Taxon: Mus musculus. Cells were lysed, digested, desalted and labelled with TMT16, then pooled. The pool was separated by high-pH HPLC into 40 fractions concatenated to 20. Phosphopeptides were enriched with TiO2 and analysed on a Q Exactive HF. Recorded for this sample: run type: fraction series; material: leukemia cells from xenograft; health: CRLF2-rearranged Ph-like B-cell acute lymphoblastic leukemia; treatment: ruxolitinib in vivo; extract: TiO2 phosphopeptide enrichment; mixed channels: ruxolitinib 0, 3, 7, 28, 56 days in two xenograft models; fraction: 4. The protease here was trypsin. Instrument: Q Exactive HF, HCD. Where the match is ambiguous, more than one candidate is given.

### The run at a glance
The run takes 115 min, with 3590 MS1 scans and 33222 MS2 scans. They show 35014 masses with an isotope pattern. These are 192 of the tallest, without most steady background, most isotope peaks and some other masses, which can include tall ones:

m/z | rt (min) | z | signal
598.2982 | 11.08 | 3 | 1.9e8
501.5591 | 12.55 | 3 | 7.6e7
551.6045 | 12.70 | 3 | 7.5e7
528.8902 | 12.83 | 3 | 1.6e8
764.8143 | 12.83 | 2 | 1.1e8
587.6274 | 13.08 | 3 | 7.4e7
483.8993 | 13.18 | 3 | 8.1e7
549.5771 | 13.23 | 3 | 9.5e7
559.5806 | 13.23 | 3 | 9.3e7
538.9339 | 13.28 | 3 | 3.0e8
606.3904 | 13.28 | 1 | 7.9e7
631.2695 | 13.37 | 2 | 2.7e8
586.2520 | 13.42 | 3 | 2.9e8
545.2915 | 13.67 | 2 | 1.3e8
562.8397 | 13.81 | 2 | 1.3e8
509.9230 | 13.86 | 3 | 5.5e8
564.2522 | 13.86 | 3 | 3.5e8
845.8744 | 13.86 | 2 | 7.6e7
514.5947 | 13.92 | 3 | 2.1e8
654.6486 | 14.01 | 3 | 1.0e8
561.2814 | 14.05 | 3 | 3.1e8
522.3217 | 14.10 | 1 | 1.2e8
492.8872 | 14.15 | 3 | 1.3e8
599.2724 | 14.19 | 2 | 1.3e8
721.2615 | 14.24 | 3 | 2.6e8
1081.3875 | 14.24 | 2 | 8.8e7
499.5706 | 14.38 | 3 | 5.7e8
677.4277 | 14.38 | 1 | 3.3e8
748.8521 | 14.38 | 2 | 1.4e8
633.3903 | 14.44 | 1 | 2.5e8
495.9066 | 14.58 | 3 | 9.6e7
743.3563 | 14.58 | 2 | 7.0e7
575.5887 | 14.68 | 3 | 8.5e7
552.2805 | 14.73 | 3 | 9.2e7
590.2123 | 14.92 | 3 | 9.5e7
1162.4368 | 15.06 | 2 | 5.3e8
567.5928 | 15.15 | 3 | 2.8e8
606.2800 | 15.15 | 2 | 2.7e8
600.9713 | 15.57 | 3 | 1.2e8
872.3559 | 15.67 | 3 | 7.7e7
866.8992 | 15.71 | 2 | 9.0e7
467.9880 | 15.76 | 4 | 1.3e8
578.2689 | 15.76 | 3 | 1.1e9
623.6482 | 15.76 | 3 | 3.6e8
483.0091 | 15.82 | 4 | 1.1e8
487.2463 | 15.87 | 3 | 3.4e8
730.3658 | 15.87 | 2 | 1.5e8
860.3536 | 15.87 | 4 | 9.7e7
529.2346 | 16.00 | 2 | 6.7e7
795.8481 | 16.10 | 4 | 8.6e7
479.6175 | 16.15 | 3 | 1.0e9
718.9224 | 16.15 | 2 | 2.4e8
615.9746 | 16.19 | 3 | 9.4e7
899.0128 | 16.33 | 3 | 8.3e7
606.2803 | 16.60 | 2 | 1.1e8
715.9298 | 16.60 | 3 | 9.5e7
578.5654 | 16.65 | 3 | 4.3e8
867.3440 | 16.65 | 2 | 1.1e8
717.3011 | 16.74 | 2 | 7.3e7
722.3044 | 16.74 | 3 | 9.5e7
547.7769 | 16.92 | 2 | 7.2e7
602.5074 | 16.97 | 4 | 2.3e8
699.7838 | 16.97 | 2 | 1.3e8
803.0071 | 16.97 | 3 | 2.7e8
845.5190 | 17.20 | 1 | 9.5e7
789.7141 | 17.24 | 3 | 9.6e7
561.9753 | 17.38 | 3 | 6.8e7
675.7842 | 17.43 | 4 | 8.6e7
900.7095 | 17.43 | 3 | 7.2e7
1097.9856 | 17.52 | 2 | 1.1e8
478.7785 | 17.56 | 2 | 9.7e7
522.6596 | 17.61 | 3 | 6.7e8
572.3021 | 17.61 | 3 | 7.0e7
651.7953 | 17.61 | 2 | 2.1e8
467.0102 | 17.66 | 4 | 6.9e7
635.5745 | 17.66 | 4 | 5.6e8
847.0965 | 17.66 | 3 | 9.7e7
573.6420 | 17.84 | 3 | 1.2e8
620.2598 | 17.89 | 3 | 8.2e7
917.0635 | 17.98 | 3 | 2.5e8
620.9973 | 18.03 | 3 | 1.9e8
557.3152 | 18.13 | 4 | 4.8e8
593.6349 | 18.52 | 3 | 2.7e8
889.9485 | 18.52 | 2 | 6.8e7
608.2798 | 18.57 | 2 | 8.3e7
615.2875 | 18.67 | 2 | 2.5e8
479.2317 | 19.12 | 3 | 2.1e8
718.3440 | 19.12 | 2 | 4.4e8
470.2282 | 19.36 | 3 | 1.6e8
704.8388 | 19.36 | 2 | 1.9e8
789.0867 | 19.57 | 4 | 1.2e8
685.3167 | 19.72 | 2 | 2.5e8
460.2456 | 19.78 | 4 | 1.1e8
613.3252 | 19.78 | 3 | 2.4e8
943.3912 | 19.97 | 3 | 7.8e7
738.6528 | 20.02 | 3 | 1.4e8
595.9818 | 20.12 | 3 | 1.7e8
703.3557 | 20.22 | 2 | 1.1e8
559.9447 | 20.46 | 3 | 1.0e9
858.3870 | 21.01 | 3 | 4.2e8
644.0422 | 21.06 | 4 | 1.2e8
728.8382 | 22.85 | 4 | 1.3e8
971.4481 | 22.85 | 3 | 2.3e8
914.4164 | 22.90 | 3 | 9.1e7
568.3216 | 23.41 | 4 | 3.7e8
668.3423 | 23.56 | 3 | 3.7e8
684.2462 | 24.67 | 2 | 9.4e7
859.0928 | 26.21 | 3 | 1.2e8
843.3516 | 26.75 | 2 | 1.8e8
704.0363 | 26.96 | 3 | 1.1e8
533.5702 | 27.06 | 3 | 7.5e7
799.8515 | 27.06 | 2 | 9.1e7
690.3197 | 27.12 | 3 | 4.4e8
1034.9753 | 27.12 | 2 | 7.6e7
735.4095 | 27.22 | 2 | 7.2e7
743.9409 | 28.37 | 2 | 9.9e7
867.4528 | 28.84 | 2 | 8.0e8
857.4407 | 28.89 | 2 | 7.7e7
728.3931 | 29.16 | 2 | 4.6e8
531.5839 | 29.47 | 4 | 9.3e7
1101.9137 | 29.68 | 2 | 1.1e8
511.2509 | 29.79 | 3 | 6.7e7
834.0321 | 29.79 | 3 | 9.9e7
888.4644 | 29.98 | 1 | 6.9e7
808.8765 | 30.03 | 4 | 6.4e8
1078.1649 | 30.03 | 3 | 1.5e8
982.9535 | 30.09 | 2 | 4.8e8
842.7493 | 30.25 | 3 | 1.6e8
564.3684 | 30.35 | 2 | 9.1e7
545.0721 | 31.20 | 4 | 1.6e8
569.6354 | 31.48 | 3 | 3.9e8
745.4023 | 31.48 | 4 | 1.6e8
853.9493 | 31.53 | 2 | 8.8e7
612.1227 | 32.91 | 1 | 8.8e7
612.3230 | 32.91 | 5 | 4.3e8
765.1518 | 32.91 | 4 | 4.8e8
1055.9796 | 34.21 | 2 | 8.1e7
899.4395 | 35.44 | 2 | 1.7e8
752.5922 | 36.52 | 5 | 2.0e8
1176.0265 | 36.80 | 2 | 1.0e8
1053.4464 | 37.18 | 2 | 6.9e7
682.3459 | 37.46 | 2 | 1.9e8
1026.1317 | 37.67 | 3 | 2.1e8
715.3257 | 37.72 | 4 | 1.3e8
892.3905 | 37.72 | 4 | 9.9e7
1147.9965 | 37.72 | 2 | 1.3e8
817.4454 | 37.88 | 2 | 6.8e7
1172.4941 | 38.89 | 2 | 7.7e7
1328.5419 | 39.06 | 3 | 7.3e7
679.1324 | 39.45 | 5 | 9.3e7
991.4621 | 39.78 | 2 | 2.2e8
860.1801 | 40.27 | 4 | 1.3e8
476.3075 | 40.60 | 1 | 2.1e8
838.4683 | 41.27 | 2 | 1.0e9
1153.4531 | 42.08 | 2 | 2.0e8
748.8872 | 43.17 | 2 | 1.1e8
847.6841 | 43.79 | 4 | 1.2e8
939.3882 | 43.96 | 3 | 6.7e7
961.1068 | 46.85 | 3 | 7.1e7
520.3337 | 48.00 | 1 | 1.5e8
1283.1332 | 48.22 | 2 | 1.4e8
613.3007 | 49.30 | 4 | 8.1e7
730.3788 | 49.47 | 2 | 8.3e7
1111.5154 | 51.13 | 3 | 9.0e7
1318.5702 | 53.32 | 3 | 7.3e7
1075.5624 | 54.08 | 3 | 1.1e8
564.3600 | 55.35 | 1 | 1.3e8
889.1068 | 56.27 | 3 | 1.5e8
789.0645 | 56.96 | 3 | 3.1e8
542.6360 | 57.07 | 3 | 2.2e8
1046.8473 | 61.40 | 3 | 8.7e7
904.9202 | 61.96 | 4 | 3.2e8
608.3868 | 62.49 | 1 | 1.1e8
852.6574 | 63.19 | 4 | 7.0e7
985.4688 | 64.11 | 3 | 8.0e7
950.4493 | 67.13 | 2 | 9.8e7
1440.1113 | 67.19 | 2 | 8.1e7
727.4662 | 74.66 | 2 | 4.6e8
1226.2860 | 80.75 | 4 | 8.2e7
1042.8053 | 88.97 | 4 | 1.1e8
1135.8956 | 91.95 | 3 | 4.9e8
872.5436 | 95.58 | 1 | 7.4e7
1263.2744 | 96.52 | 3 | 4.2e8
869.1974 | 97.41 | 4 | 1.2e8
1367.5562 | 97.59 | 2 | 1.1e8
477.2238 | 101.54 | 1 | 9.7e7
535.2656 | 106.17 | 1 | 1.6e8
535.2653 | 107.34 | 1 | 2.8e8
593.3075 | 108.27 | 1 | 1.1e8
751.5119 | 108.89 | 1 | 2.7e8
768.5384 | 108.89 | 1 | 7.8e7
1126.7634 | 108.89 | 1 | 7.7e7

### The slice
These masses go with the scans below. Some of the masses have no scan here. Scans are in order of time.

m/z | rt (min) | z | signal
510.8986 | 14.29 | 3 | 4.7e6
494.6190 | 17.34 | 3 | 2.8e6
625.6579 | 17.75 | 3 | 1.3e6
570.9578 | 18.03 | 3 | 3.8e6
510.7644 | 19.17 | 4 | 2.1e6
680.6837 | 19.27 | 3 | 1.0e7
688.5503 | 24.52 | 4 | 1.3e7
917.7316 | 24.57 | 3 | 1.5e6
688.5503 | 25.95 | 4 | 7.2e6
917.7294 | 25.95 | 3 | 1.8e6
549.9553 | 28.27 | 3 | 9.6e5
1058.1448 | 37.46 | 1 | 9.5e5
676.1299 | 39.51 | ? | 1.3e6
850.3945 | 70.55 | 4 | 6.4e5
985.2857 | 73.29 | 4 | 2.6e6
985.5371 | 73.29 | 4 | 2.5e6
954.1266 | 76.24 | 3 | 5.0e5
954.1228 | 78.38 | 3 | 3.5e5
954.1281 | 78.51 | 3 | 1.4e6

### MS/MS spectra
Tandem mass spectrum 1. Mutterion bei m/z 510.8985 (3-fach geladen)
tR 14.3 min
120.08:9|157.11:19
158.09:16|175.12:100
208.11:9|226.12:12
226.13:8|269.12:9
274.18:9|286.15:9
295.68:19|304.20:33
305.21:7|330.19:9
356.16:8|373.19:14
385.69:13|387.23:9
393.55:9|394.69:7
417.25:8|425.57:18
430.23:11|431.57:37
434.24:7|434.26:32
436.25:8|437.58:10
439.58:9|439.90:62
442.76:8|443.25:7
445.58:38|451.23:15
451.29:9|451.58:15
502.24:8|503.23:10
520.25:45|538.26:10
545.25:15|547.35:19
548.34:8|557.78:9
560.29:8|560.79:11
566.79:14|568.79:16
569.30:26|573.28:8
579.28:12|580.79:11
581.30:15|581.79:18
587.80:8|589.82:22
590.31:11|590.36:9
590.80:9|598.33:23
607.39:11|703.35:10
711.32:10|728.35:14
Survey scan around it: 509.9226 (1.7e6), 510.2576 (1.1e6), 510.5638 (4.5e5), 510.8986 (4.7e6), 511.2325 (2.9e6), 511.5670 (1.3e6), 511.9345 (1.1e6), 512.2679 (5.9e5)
Candidate: (tmtpro)-ERS(ph)RS(ph)FER
Estimated probability: 98%
Runners-up: n/a
Labelled peaks: {"y1": 175.12, "y4-H3PO4": 520.25, "b1": 434.26, "y1-H2O": 157.11, "b2++": 295.68, "y1-NH3": 158.09, "y3": 451.23, "y3++": 226.12, "b3-H3PO4++": 330.19, "b2": 590.36, "y2-H2O": 286.15, "Imm-F": 120.08, "tag ion": 305.21}

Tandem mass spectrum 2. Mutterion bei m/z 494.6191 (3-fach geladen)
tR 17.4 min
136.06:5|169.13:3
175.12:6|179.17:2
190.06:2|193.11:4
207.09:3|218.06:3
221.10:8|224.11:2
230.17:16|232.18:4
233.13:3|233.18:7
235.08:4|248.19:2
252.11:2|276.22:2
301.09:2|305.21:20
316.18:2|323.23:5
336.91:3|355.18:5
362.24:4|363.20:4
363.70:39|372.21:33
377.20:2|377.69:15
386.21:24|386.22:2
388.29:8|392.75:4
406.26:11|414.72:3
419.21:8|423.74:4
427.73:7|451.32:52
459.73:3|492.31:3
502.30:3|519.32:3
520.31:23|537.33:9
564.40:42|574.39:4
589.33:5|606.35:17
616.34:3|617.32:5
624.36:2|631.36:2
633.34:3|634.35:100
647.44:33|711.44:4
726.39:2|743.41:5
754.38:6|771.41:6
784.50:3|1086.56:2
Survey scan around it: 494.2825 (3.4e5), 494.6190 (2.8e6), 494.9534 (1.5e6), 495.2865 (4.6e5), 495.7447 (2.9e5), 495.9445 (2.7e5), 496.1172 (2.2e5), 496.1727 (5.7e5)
Candidate: (tmtpro)-TNNHM(ox)LK(tmtpro)
Estimated probability: 99%
Runners-up: n/a
Labelled peaks: {"b3": 634.35, "y1": 451.32, "y2": 564.40, "y3-CH4SO": 647.44, "b4++": 386.21, "b2": 520.31, "tag ion": 305.21, "a3": 606.35, "b4-NH3++": 377.69, "b1": 406.26, "b4-NH3": 754.38, "b4": 771.41, "b3-NH3": 617.32, "a4": 743.41, "y3": 711.44, "b5++": 459.73, "b2-H2O": 502.30, "a2": 492.31, "y4-CH4SO": 784.50, "b3-H2O": 616.34, "internal NH-CO": 224.11, "internal NH": 252.11, "b4-H2O++": 377.20}

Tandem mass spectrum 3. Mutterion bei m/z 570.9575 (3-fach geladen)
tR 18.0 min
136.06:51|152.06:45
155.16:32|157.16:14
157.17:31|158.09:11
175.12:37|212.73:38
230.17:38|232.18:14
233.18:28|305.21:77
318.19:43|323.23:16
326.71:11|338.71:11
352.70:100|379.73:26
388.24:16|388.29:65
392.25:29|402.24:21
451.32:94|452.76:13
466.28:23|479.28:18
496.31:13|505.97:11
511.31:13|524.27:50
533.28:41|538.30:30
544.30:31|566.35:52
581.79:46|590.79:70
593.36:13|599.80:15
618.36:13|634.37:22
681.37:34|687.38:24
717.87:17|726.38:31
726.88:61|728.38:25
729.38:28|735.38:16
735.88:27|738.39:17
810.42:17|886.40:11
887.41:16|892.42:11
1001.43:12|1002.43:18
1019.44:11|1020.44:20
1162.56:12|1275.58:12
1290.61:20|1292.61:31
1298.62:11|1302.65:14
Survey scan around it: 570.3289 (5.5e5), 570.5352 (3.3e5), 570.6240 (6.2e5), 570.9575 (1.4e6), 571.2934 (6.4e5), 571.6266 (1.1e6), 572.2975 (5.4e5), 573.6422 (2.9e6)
Candidate: (tmtpro)-SSRS(ph)VEDDK(tmtpro)
Estimated probability: 99%
Runners-up: n/a
Labelled peaks: {"b4-H3PO4++": 352.70, "y1": 451.32, "tag ion": 305.21, "y2": 566.35, "b7-H3PO4++": 524.27, "b8-H3PO4++": 581.79, "b3++": 318.19, "y3": 681.37, "p-H3PO4+++": 538.30, "b1": 392.25, "b5-H3PO4++": 402.24, "b2": 479.28, "y4": 810.42, "b3-NH3": 618.36, "b8-H3PO4": 1162.56}

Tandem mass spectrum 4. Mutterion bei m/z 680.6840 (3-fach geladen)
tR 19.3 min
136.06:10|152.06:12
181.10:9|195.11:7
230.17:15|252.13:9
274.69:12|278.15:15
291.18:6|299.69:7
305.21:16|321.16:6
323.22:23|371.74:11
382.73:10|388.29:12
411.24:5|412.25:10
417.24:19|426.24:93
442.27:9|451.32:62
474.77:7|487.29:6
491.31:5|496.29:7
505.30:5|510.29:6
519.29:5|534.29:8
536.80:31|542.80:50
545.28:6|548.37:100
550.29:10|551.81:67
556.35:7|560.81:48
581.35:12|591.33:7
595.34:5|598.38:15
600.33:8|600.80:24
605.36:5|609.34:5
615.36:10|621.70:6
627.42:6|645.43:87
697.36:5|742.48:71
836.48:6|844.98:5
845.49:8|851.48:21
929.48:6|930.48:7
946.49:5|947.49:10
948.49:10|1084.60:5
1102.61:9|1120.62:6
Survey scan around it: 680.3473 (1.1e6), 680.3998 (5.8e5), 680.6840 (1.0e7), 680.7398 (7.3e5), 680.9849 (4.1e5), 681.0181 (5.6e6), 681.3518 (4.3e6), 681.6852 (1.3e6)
Candidate: (tmtpro)-HRPS(ph)SPAT(ph)PPPK(tmtpro)
Estimated probability: 50%
Runners-up: (tmtpro)-HRPSS(ph)PAT(ph)PPPK(tmtpro), 45%
These differ only in where the modification sits.
Labelled peaks under the best match: {"y2": 548.37, "b5-H3PO4++": 426.24, "y3": 645.43, "y4": 742.48, "y1": 451.32, "b8-H3PO4++": 600.80, "y3++": 323.22, "b5-H3PO4": 851.48, "tag ion": 305.21, "b2": 598.38, "b2-NH3": 581.35, "y2++": 274.69, "y4++": 371.74, "b4-H3PO4++": 382.73, "b1": 442.27, "b2++": 299.69, "b6-H3PO4++": 474.77, "internal PP": 195.11, "y3-H2O": 627.42, "b7-H3PO4++": 510.29, "b2-NH3++": 291.18}

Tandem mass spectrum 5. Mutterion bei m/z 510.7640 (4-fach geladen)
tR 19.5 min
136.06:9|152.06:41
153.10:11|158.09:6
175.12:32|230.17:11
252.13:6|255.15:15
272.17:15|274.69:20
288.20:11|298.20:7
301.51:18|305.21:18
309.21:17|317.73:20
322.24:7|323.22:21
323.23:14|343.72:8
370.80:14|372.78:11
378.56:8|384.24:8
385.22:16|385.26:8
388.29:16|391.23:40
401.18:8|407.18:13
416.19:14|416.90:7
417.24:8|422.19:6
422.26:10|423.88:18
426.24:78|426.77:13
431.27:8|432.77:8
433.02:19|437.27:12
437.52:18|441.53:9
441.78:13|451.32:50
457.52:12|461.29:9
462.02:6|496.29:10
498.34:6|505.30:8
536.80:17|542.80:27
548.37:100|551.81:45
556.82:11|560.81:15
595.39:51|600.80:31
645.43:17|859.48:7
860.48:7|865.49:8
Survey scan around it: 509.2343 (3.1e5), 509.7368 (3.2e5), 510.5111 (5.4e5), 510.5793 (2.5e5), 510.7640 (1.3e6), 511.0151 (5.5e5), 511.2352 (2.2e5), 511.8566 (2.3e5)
Candidate: (tmtpro)-HRPSS(ph)PAT(ph)PPPK(tmtpro)
Estimated probability: 80%
Runners-up: (tmtpro)-HRPS(ph)SPAT(ph)PPPK(tmtpro), 5%
These differ only in where the modification sits.
Labelled peaks under the best match: {"y2": 548.37, "b5-H3PO4++": 426.24, "y1": 451.32, "b8-H3PO4++": 600.80, "y3++": 323.22, "y2++": 274.69, "tag ion": 305.21, "y3": 645.43}

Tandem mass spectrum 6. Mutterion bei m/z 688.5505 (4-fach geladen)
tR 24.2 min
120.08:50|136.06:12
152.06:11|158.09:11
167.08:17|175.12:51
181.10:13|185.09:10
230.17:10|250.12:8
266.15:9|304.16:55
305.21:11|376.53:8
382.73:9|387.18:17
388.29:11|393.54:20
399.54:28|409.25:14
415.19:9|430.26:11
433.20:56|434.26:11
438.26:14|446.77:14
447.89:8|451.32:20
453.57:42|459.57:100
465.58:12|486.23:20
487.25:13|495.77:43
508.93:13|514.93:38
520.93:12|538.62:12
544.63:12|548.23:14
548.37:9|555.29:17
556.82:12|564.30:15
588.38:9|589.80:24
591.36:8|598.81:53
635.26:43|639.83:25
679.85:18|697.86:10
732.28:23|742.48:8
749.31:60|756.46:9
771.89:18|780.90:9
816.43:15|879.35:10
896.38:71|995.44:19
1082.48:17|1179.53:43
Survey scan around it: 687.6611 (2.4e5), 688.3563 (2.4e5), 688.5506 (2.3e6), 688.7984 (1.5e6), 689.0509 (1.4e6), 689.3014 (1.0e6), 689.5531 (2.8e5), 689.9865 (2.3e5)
Candidate: (tmtpro)-ERERDHS(ph)PT(ph)PSVFNSDEER
Estimated probability: 95%
Runners-up: n/a
Labelled peaks: {"y7": 896.38, "y6": 749.31, "y3": 433.20, "y2": 304.16, "b7-H3PO4++": 598.81, "y1": 175.12, "Imm-F": 120.08, "y5": 635.26, "b5++": 495.77, "y10": 1179.53, "y6-NH3": 732.28, "y8": 995.44, "b6-H2O++": 555.29, "internal PS-H2O": 167.08, "y9": 1082.48, "b6++": 564.30, "b4++": 438.26, "y4": 548.23, "b5-NH3++": 487.25, "tag ion": 305.21, "y1-NH3": 158.09, "b1": 434.26, "internal PS": 185.09, "y7-NH3": 879.35, "y3-H2O": 415.19, "b6+++": 376.53}

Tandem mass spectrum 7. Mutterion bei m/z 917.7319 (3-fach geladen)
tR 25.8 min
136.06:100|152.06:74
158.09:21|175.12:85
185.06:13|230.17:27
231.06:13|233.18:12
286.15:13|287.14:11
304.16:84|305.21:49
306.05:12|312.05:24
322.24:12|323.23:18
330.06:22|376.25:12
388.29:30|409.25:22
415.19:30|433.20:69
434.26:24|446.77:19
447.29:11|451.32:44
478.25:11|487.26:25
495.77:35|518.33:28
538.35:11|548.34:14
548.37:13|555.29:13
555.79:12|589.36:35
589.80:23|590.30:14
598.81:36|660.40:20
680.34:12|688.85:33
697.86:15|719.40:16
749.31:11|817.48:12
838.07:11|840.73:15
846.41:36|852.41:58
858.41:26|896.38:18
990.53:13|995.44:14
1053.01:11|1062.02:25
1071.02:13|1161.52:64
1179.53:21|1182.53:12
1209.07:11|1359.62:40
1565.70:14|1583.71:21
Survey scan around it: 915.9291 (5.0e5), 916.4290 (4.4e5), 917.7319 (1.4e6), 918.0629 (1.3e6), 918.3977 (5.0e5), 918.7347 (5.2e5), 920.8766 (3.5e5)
The same neutral mass as scan 6, in a different charge state, but 2 min later. A modification may sit on another residue here, which would move the fragments between the two sites. Recurring here: that scan's b1, b5++, y1, y2, y3, y6, y7 and y8.
Candidate: (tmtpro)-ERERDHS(ph)PTPS(ph)VFNSDEER
Estimated probability: 75%
Runners-up: (tmtpro)-ERERDHS(ph)PT(ph)PSVFNSDEER, 20%
These differ only in where the modification sits.
Labelled peaks under the best match: {"y1": 175.12, "y2": 304.16, "y3": 433.20, "y10-H3PO4": 1161.52, "tag ion": 305.21, "y12-H3PO4": 1359.62, "b7-H3PO4++": 598.81, "b5++": 495.77, "y3-H2O": 415.19, "b5-NH3++": 487.26, "b1": 434.26, "y1-NH3": 158.09, "y7": 896.38, "b3": 719.40, "b9-H3PO4++": 697.86, "y8": 995.44, "b5": 990.53, "y2-H2O": 286.15, "b6-H2O++": 555.29, "b6-NH3++": 555.79, "y2-NH3": 287.14, "y6": 749.31}

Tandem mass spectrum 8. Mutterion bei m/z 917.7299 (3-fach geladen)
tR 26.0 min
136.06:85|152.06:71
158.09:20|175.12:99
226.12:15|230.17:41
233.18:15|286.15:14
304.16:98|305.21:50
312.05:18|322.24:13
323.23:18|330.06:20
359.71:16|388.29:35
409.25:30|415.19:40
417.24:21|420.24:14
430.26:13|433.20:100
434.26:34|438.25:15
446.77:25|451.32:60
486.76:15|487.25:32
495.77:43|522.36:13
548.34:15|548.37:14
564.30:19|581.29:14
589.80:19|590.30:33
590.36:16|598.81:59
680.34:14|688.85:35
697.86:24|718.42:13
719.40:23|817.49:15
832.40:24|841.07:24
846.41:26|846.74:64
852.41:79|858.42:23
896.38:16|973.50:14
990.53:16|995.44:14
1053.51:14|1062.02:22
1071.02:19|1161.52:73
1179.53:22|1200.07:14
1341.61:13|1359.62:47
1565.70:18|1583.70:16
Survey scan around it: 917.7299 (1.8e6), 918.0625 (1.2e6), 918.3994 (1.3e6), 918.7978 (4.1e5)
The same neutral mass as scan 6, at another charge, but 2 min later. A modification may sit on another residue here, which would move the fragments between the two sites. Recurring here: that scan's b4++, b5++, b6++, y1, y2, y3, y7 and y8.
Candidate: (tmtpro)-ERERDHS(ph)PTPS(ph)VFNSDEER
Estimated probability: 80%
Runners-up: (tmtpro)-ERERDHS(ph)PT(ph)PSVFNSDEER, 20%
These differ only in where the modification sits.
Labelled peaks under the best match: {"y3": 433.20, "y1": 175.12, "y2": 304.16, "y10-H3PO4": 1161.52, "b7-H3PO4++": 598.81, "tag ion": 305.21, "y12-H3PO4": 1359.62, "b5++": 495.77, "y3-H2O": 415.19, "b1": 434.26, "b5-NH3++": 487.25, "b9-H3PO4++": 697.86, "b3": 719.40, "y1-NH3": 158.09, "b6++": 564.30, "b2": 590.36, "b5": 990.53, "y7": 896.38, "b5-H2O++": 486.76, "b4++": 438.25, "y8": 995.44, "y2-H2O": 286.15, "b5-NH3": 973.50}

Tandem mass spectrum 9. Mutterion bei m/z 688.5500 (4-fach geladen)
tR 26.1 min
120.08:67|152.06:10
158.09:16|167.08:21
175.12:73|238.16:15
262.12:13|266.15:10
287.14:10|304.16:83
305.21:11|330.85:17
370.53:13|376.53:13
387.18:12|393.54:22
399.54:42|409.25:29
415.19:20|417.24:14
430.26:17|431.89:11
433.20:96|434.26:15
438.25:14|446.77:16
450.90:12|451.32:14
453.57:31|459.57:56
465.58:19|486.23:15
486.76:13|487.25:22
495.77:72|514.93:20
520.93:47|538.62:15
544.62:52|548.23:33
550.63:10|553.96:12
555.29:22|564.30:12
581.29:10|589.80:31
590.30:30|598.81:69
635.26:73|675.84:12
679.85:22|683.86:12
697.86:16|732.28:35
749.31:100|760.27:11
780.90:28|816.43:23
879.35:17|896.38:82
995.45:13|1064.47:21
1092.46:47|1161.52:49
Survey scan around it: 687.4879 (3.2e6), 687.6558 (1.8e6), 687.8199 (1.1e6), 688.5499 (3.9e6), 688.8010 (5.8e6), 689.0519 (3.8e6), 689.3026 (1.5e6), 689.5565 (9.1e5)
Same precursor as scan 6, but 2 min later. A modification may sit on another residue here, which would move the fragments between the two sites. Recurring here: scan 6's y1, y2, y3, y4, y5, y6, y7 and y8.
Candidate: (tmtpro)-ERERDHS(ph)PTPS(ph)VFNSDEER
Estimated probability: 95%
Runners-up: n/a
Labelled peaks: {"y6": 749.31, "y3": 433.20, "y2": 304.16, "y7": 896.38, "y1": 175.12, "y5": 635.26, "b5++": 495.77, "b7-H3PO4++": 598.81, "Imm-F": 120.08, "y10-H3PO4": 1161.52, "y6-NH3": 732.28, "y4": 548.23, "b5-NH3++": 487.25, "b6-H2O++": 555.29, "y9-H3PO4": 1064.47, "y3-H2O": 415.19, "b5+++": 330.85, "y7-NH3": 879.35, "b9-H3PO4++": 697.86, "y1-NH3": 158.09, "b1": 434.26, "b4++": 438.25, "internal FN": 262.12, "b6+++": 376.53, "y8": 995.45, "b5-H2O++": 486.76, "b6++": 564.30, "tag ion": 305.21, "y2-NH3": 287.14}

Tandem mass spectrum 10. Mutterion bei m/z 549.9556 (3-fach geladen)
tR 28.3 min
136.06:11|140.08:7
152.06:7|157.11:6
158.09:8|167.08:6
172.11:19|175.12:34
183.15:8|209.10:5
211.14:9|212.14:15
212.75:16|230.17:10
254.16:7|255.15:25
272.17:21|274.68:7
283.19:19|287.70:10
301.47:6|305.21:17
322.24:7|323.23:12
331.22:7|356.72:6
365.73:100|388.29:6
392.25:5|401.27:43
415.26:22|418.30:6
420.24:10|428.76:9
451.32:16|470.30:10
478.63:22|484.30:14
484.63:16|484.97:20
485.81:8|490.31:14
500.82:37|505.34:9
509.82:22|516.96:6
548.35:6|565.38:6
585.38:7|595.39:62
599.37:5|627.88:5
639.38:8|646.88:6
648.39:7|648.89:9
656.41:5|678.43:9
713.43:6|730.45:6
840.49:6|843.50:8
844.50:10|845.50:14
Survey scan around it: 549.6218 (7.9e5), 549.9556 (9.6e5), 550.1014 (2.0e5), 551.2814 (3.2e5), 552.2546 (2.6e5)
Candidate: (tmtpro)-SRS(ph)RT(ph)PLLPR at M+1
Estimated probability: 80%
Runners-up: n/a
Labelled peaks: {"y5": 595.39, "y1": 175.12, "y2-NH3": 255.15, "y2": 272.17, "tag ion": 305.21, "y6-H3PO4": 678.43, "y1-NH3": 158.09, "b2++": 274.68, "y2-H2O": 254.16, "p-H3PO4+++": 516.96, "b2": 548.35, "y1-H2O": 157.11, "b1": 392.25}

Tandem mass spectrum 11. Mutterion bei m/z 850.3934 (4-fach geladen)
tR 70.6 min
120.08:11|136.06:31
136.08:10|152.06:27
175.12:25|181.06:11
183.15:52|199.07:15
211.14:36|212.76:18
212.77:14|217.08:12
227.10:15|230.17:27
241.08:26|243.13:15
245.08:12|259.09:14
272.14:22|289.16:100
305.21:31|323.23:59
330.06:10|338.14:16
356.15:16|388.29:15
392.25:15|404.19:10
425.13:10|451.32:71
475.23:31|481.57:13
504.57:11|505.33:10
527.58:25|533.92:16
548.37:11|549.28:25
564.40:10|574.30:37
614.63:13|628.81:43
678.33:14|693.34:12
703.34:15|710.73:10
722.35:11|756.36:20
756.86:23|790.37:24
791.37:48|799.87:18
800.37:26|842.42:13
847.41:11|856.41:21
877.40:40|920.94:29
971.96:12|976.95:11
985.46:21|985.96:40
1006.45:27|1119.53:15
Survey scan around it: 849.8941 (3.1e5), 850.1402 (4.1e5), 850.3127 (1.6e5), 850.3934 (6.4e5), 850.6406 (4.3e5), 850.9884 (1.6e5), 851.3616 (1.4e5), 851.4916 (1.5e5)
Candidate: (tmtpro)-EDEIRGHDEGS(ph)SLEEPLIESSEVADNR at M+2
Estimated probability: 85%
Runners-up: (tmtpro)-EDEIRGHDEGSS(ph)LEEPLIESSEVADNR at M+2, 15%
These differ only in where the modification sits.
Labelled peaks under the best match: {"y2": 289.16, "y7 isotope": 791.37, "b8++": 628.81, "b15-H3PO4++ isotope": 985.96, "y8": 877.40, "y5": 574.30, "y4": 475.23, "tag ion": 305.21, "b14-H3PO4++": 920.94, "y9": 1006.45, "b12-H3PO4++ isotope": 800.37, "y1": 175.12, "b2": 549.28, "y7": 790.37, "b11-H3PO4++ isotope": 756.86, "y2-NH3": 272.14, "b15-H3PO4++": 985.46, "b13-H3PO4++": 856.41, "b11-H3PO4++": 756.36, "b12-H3PO4++": 799.87, "internal EEP": 356.15, "internal EEP-H2O": 338.14, "y10": 1119.53, "y6": 703.34, "b3": 678.33, "b10+++": 481.57, "b9++": 693.34, "y3": 404.19}

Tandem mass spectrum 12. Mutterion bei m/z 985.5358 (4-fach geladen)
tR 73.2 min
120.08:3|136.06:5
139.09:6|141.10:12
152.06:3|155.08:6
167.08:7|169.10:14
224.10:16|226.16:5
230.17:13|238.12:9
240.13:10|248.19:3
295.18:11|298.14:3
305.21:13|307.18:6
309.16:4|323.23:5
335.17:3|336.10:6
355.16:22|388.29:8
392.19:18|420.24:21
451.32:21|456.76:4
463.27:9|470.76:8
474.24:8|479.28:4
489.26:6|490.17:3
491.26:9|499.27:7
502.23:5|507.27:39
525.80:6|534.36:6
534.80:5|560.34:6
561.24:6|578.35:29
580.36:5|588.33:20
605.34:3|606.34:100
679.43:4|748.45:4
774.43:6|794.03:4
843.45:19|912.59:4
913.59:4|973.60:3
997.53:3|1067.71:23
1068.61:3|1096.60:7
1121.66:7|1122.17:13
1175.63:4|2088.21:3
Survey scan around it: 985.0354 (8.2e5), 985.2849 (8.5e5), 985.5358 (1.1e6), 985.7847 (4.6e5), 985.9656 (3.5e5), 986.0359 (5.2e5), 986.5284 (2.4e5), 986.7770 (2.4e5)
Candidate: (tmtpro)-DSVPAS(ph)PGVPAADFPAETEQSK(tmtpro)PSK(tmtpro)K(tmtpro) at M+2
Estimated probability: 85%
Runners-up: n/a
Labelled peaks: {"b3": 606.34, "b2": 507.27, "a3": 578.35, "y4": 1067.71, "internal PAAD": 355.16, "b1": 420.24, "y1": 451.32, "b3-H2O": 588.33, "b6-H3PO4": 843.45, "internal PA": 169.10, "tag ion": 305.21, "y12++ isotope": 1122.17, "internal PA-CO": 141.10, "internal PAA": 240.13, "b9-H3PO4": 1096.60, "y12++": 1121.66, "y4++": 534.36, "b2-H2O": 489.26, "internal PG": 155.08, "internal PAS(ph)": 336.10, "b5": 774.43, "internal PAADF": 502.23, "a2": 479.28, "y6++": 794.03, "Imm-F": 120.08, "b8-H3PO4": 997.53, "internal PAS(ph)PG": 490.17, "internal PAE": 298.14}

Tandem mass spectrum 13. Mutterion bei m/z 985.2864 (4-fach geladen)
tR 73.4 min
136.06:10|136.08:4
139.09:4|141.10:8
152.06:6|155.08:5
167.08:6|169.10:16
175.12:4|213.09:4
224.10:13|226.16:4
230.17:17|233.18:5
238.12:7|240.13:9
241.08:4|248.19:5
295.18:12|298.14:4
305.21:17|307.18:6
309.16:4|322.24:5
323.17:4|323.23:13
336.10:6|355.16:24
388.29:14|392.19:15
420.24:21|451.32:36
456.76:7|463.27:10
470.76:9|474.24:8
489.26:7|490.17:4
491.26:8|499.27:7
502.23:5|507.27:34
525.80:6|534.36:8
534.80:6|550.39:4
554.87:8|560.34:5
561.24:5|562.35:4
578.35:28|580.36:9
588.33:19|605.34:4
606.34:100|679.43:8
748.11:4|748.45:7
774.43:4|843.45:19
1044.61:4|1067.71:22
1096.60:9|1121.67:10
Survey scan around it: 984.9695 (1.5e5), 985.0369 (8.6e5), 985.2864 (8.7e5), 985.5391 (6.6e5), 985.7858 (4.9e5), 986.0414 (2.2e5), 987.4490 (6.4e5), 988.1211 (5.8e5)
Candidate: (tmtpro)-DSVPAS(ph)PGVPAADFPAETEQSK(tmtpro)PSK(tmtpro)K(tmtpro) at M+1
Estimated probability: 90%
Runners-up: n/a
Labelled peaks: {"b3": 606.34, "y1": 451.32, "b2": 507.27, "a3": 578.35, "internal PAAD": 355.16, "y4": 1067.71, "b1": 420.24, "b3-H2O": 588.33, "b6-H3PO4": 843.45, "tag ion": 305.21, "internal PA": 169.10, "y12++": 1121.67, "internal PAA": 240.13, "b9-H3PO4": 1096.60, "internal PA-CO": 141.10, "y4++": 534.36, "y12+++ isotope": 748.45, "b2-H2O": 489.26, "internal PAS(ph)": 336.10, "internal PAADF": 502.23, "internal PG": 155.08, "b5": 774.43, "y12+++": 748.11, "internal PAS(ph)PG": 490.17, "internal PAE": 298.14}

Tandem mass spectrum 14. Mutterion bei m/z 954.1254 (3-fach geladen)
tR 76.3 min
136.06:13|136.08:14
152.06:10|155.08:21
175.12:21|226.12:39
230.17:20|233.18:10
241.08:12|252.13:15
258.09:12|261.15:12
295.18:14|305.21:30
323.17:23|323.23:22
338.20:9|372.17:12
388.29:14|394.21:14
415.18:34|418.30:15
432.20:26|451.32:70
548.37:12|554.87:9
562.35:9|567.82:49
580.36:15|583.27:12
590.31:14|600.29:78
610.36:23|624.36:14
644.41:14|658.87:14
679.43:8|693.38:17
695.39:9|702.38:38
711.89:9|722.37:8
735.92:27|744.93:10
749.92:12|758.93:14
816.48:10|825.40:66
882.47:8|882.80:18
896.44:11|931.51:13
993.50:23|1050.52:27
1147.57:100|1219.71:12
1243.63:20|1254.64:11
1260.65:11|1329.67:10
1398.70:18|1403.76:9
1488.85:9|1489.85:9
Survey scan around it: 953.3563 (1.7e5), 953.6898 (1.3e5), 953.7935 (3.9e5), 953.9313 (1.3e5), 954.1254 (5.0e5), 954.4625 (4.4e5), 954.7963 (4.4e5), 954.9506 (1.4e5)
Candidate: (tmtpro)-LSRPSYGS(ph)ISS(ph)LPGPAPQPAPC(cam)R at M+1
Estimated probability: 70%
Runners-up: (tmtpro)-LSRPSYGS(ph)IS(ph)SLPGPAPQPAPC(cam)R at M+1, 15%; (tmtpro)-LSRPS(ph)YGSISS(ph)LPGPAPQPAPC(cam)R at M+1, 5%
These differ only in where the modification sits.
Labelled peaks under the best match: {"y11": 1147.57, "y5": 600.29, "y7": 825.40, "b8-H3PO4++": 567.82, "internal PQ": 226.12, "y3-NH3": 415.18, "tag ion": 305.21, "y10": 1050.52, "y3": 432.20, "internal PQP": 323.17, "y9": 993.50, "y1": 175.12, "internal PG": 155.08, "y12-NH3": 1243.63, "b1": 418.30, "internal PGP": 252.13, "internal PAPQ": 394.21, "Imm-Y": 136.08, "b3-NH3": 644.41, "b9-H3PO4++": 624.36, "internal PC(cam)": 258.09, "y5-NH3": 583.27, "y12": 1260.65, "y8": 896.44, "y13-H3PO4": 1329.67}

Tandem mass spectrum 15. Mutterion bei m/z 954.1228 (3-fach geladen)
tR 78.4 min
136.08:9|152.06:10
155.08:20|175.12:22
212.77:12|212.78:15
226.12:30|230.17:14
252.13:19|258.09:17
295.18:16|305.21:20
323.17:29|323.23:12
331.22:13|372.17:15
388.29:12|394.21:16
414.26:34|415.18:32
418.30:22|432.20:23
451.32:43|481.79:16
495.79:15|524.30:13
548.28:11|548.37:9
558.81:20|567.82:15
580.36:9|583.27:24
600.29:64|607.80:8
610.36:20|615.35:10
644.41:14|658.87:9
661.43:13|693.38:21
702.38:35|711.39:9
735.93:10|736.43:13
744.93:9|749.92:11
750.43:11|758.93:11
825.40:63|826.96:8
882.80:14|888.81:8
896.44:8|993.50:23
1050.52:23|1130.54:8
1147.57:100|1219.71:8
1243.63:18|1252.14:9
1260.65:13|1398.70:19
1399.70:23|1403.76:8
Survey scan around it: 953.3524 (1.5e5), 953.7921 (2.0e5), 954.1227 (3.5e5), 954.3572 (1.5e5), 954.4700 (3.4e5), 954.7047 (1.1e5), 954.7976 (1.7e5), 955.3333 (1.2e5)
Candidate: (tmtpro)-LSRPS(ph)YGSISS(ph)LPGPAPQPAPC(cam)R at M+1
Estimated probability: 40%
Runners-up: (tmtpro)-LSRPS(ph)YGS(ph)ISSLPGPAPQPAPC(cam)R at M+1, 35%; (tmtpro)-LSRPS(ph)YGSIS(ph)SLPGPAPQPAPC(cam)R at M+1, 20%
These differ only in where the modification sits.
Labelled peaks under the best match: {"y11": 1147.57, "y5": 600.29, "y7": 825.40, "b5-H3PO4++": 414.26, "y3-NH3": 415.18, "internal PQ": 226.12, "internal PQP": 323.17, "y5-NH3": 583.27, "y10": 1050.52, "y3": 432.20, "y9": 993.50, "b1": 418.30, "y1": 175.12, "tag ion": 305.21, "internal PG": 155.08, "internal PGP": 252.13, "y12-NH3": 1243.63, "internal PC(cam)": 258.09, "internal PAPQ": 394.21, "b8-H3PO4++": 567.82, "b6-H3PO4++": 495.79, "b3-NH3": 644.41, "b3++": 331.22, "b3": 661.43, "y12": 1260.65, "b7-H3PO4++": 524.30, "internal PGPAPQ": 548.28, "Imm-Y": 136.08, "b8-H2O++": 607.80, "b18++": 1130.54, "y8": 896.44}

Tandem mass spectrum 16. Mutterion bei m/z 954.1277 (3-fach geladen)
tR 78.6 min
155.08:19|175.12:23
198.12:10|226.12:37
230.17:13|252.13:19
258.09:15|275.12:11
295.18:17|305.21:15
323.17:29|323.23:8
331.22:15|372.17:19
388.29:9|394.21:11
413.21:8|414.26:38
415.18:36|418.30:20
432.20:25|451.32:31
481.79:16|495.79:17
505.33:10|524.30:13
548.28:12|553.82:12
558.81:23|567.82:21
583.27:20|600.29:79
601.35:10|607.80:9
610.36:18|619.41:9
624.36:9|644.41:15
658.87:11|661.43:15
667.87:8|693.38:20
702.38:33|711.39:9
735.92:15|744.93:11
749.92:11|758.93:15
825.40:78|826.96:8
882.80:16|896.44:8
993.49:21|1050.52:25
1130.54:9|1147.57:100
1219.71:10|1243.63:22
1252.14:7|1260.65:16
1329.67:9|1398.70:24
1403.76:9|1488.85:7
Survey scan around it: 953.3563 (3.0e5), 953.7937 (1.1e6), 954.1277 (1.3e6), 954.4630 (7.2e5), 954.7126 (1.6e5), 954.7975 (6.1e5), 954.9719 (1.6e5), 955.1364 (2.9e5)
Candidate: (tmtpro)-LSRPS(ph)YGSISS(ph)LPGPAPQPAPC(cam)R at M+1
Estimated probability: 98%
Runners-up: n/a
Labelled peaks: {"y11": 1147.57, "y5": 600.29, "y7": 825.40, "b5-H3PO4++": 414.26, "internal PQ": 226.12, "y3-NH3": 415.18, "internal PQP": 323.17, "y10": 1050.52, "y3": 432.20, "y1": 175.12, "y12-NH3": 1243.63, "b8-H3PO4++": 567.82, "y9": 993.49, "b1": 418.30, "y5-NH3": 583.27, "internal PG": 155.08, "internal PGP": 252.13, "b6-H3PO4++": 495.79, "y12": 1260.65, "tag ion": 305.21, "b3": 661.43, "internal PC(cam)": 258.09, "b3-NH3": 644.41, "b3++": 331.22, "b7-H3PO4++": 524.30, "internal PGPAPQ": 548.28, "internal PAPQ": 394.21, "b2": 505.33, "internal PQ-CO": 198.12, "b18++": 1130.54, "y13-H3PO4": 1329.67, "b8-H2O++": 607.80, "b9-H3PO4++": 624.36, "y7++": 413.21, "b10-H3PO4++": 667.87, "y8": 896.44}

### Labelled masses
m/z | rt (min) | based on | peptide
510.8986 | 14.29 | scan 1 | (tmtpro)-ERS(ph)RS(ph)FER
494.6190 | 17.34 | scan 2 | (tmtpro)-TNNHM(ox)LK(tmtpro)
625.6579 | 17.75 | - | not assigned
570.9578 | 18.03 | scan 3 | (tmtpro)-SSRS(ph)VEDDK(tmtpro)
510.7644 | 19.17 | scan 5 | (tmtpro)-HRPSS(ph)PAT(ph)PPPK(tmtpro) (site uncertain)
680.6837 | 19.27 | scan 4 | (tmtpro)-HRPS(ph)SPAT(ph)PPPK(tmtpro) (site uncertain)
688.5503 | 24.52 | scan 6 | (tmtpro)-ERERDHS(ph)PT(ph)PSVFNSDEER
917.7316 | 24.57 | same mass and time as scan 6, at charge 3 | (tmtpro)-ERERDHS(ph)PT(ph)PSVFNSDEER
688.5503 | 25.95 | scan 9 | (tmtpro)-ERERDHS(ph)PTPS(ph)VFNSDEER
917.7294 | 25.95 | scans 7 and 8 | (tmtpro)-ERERDHS(ph)PTPS(ph)VFNSDEER (site uncertain)
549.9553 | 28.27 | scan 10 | (tmtpro)-SRS(ph)RT(ph)PLLPR at M+1 (uncertain)
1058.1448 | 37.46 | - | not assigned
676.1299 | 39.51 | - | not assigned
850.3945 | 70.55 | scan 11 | (tmtpro)-EDEIRGHDEGS(ph)SLEEPLIESSEVADNR at M+2 (site uncertain)
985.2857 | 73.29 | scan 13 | (tmtpro)-DSVPAS(ph)PGVPAADFPAETEQSK(tmtpro)PSK(tmtpro)K(tmtpro) at M+1
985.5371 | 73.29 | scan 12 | (tmtpro)-DSVPAS(ph)PGVPAADFPAETEQSK(tmtpro)PSK(tmtpro)K(tmtpro) at M+2
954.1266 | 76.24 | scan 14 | (tmtpro)-LSRPSYGS(ph)ISS(ph)LPGPAPQPAPC(cam)R at M+1 (site uncertain)
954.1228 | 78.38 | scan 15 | (tmtpro)-LSRPS(ph)YGSISS(ph)LPGPAPQPAPC(cam)R at M+1 (site uncertain)
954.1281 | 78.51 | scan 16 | (tmtpro)-LSRPS(ph)YGSISS(ph)LPGPAPQPAPC(cam)R at M+1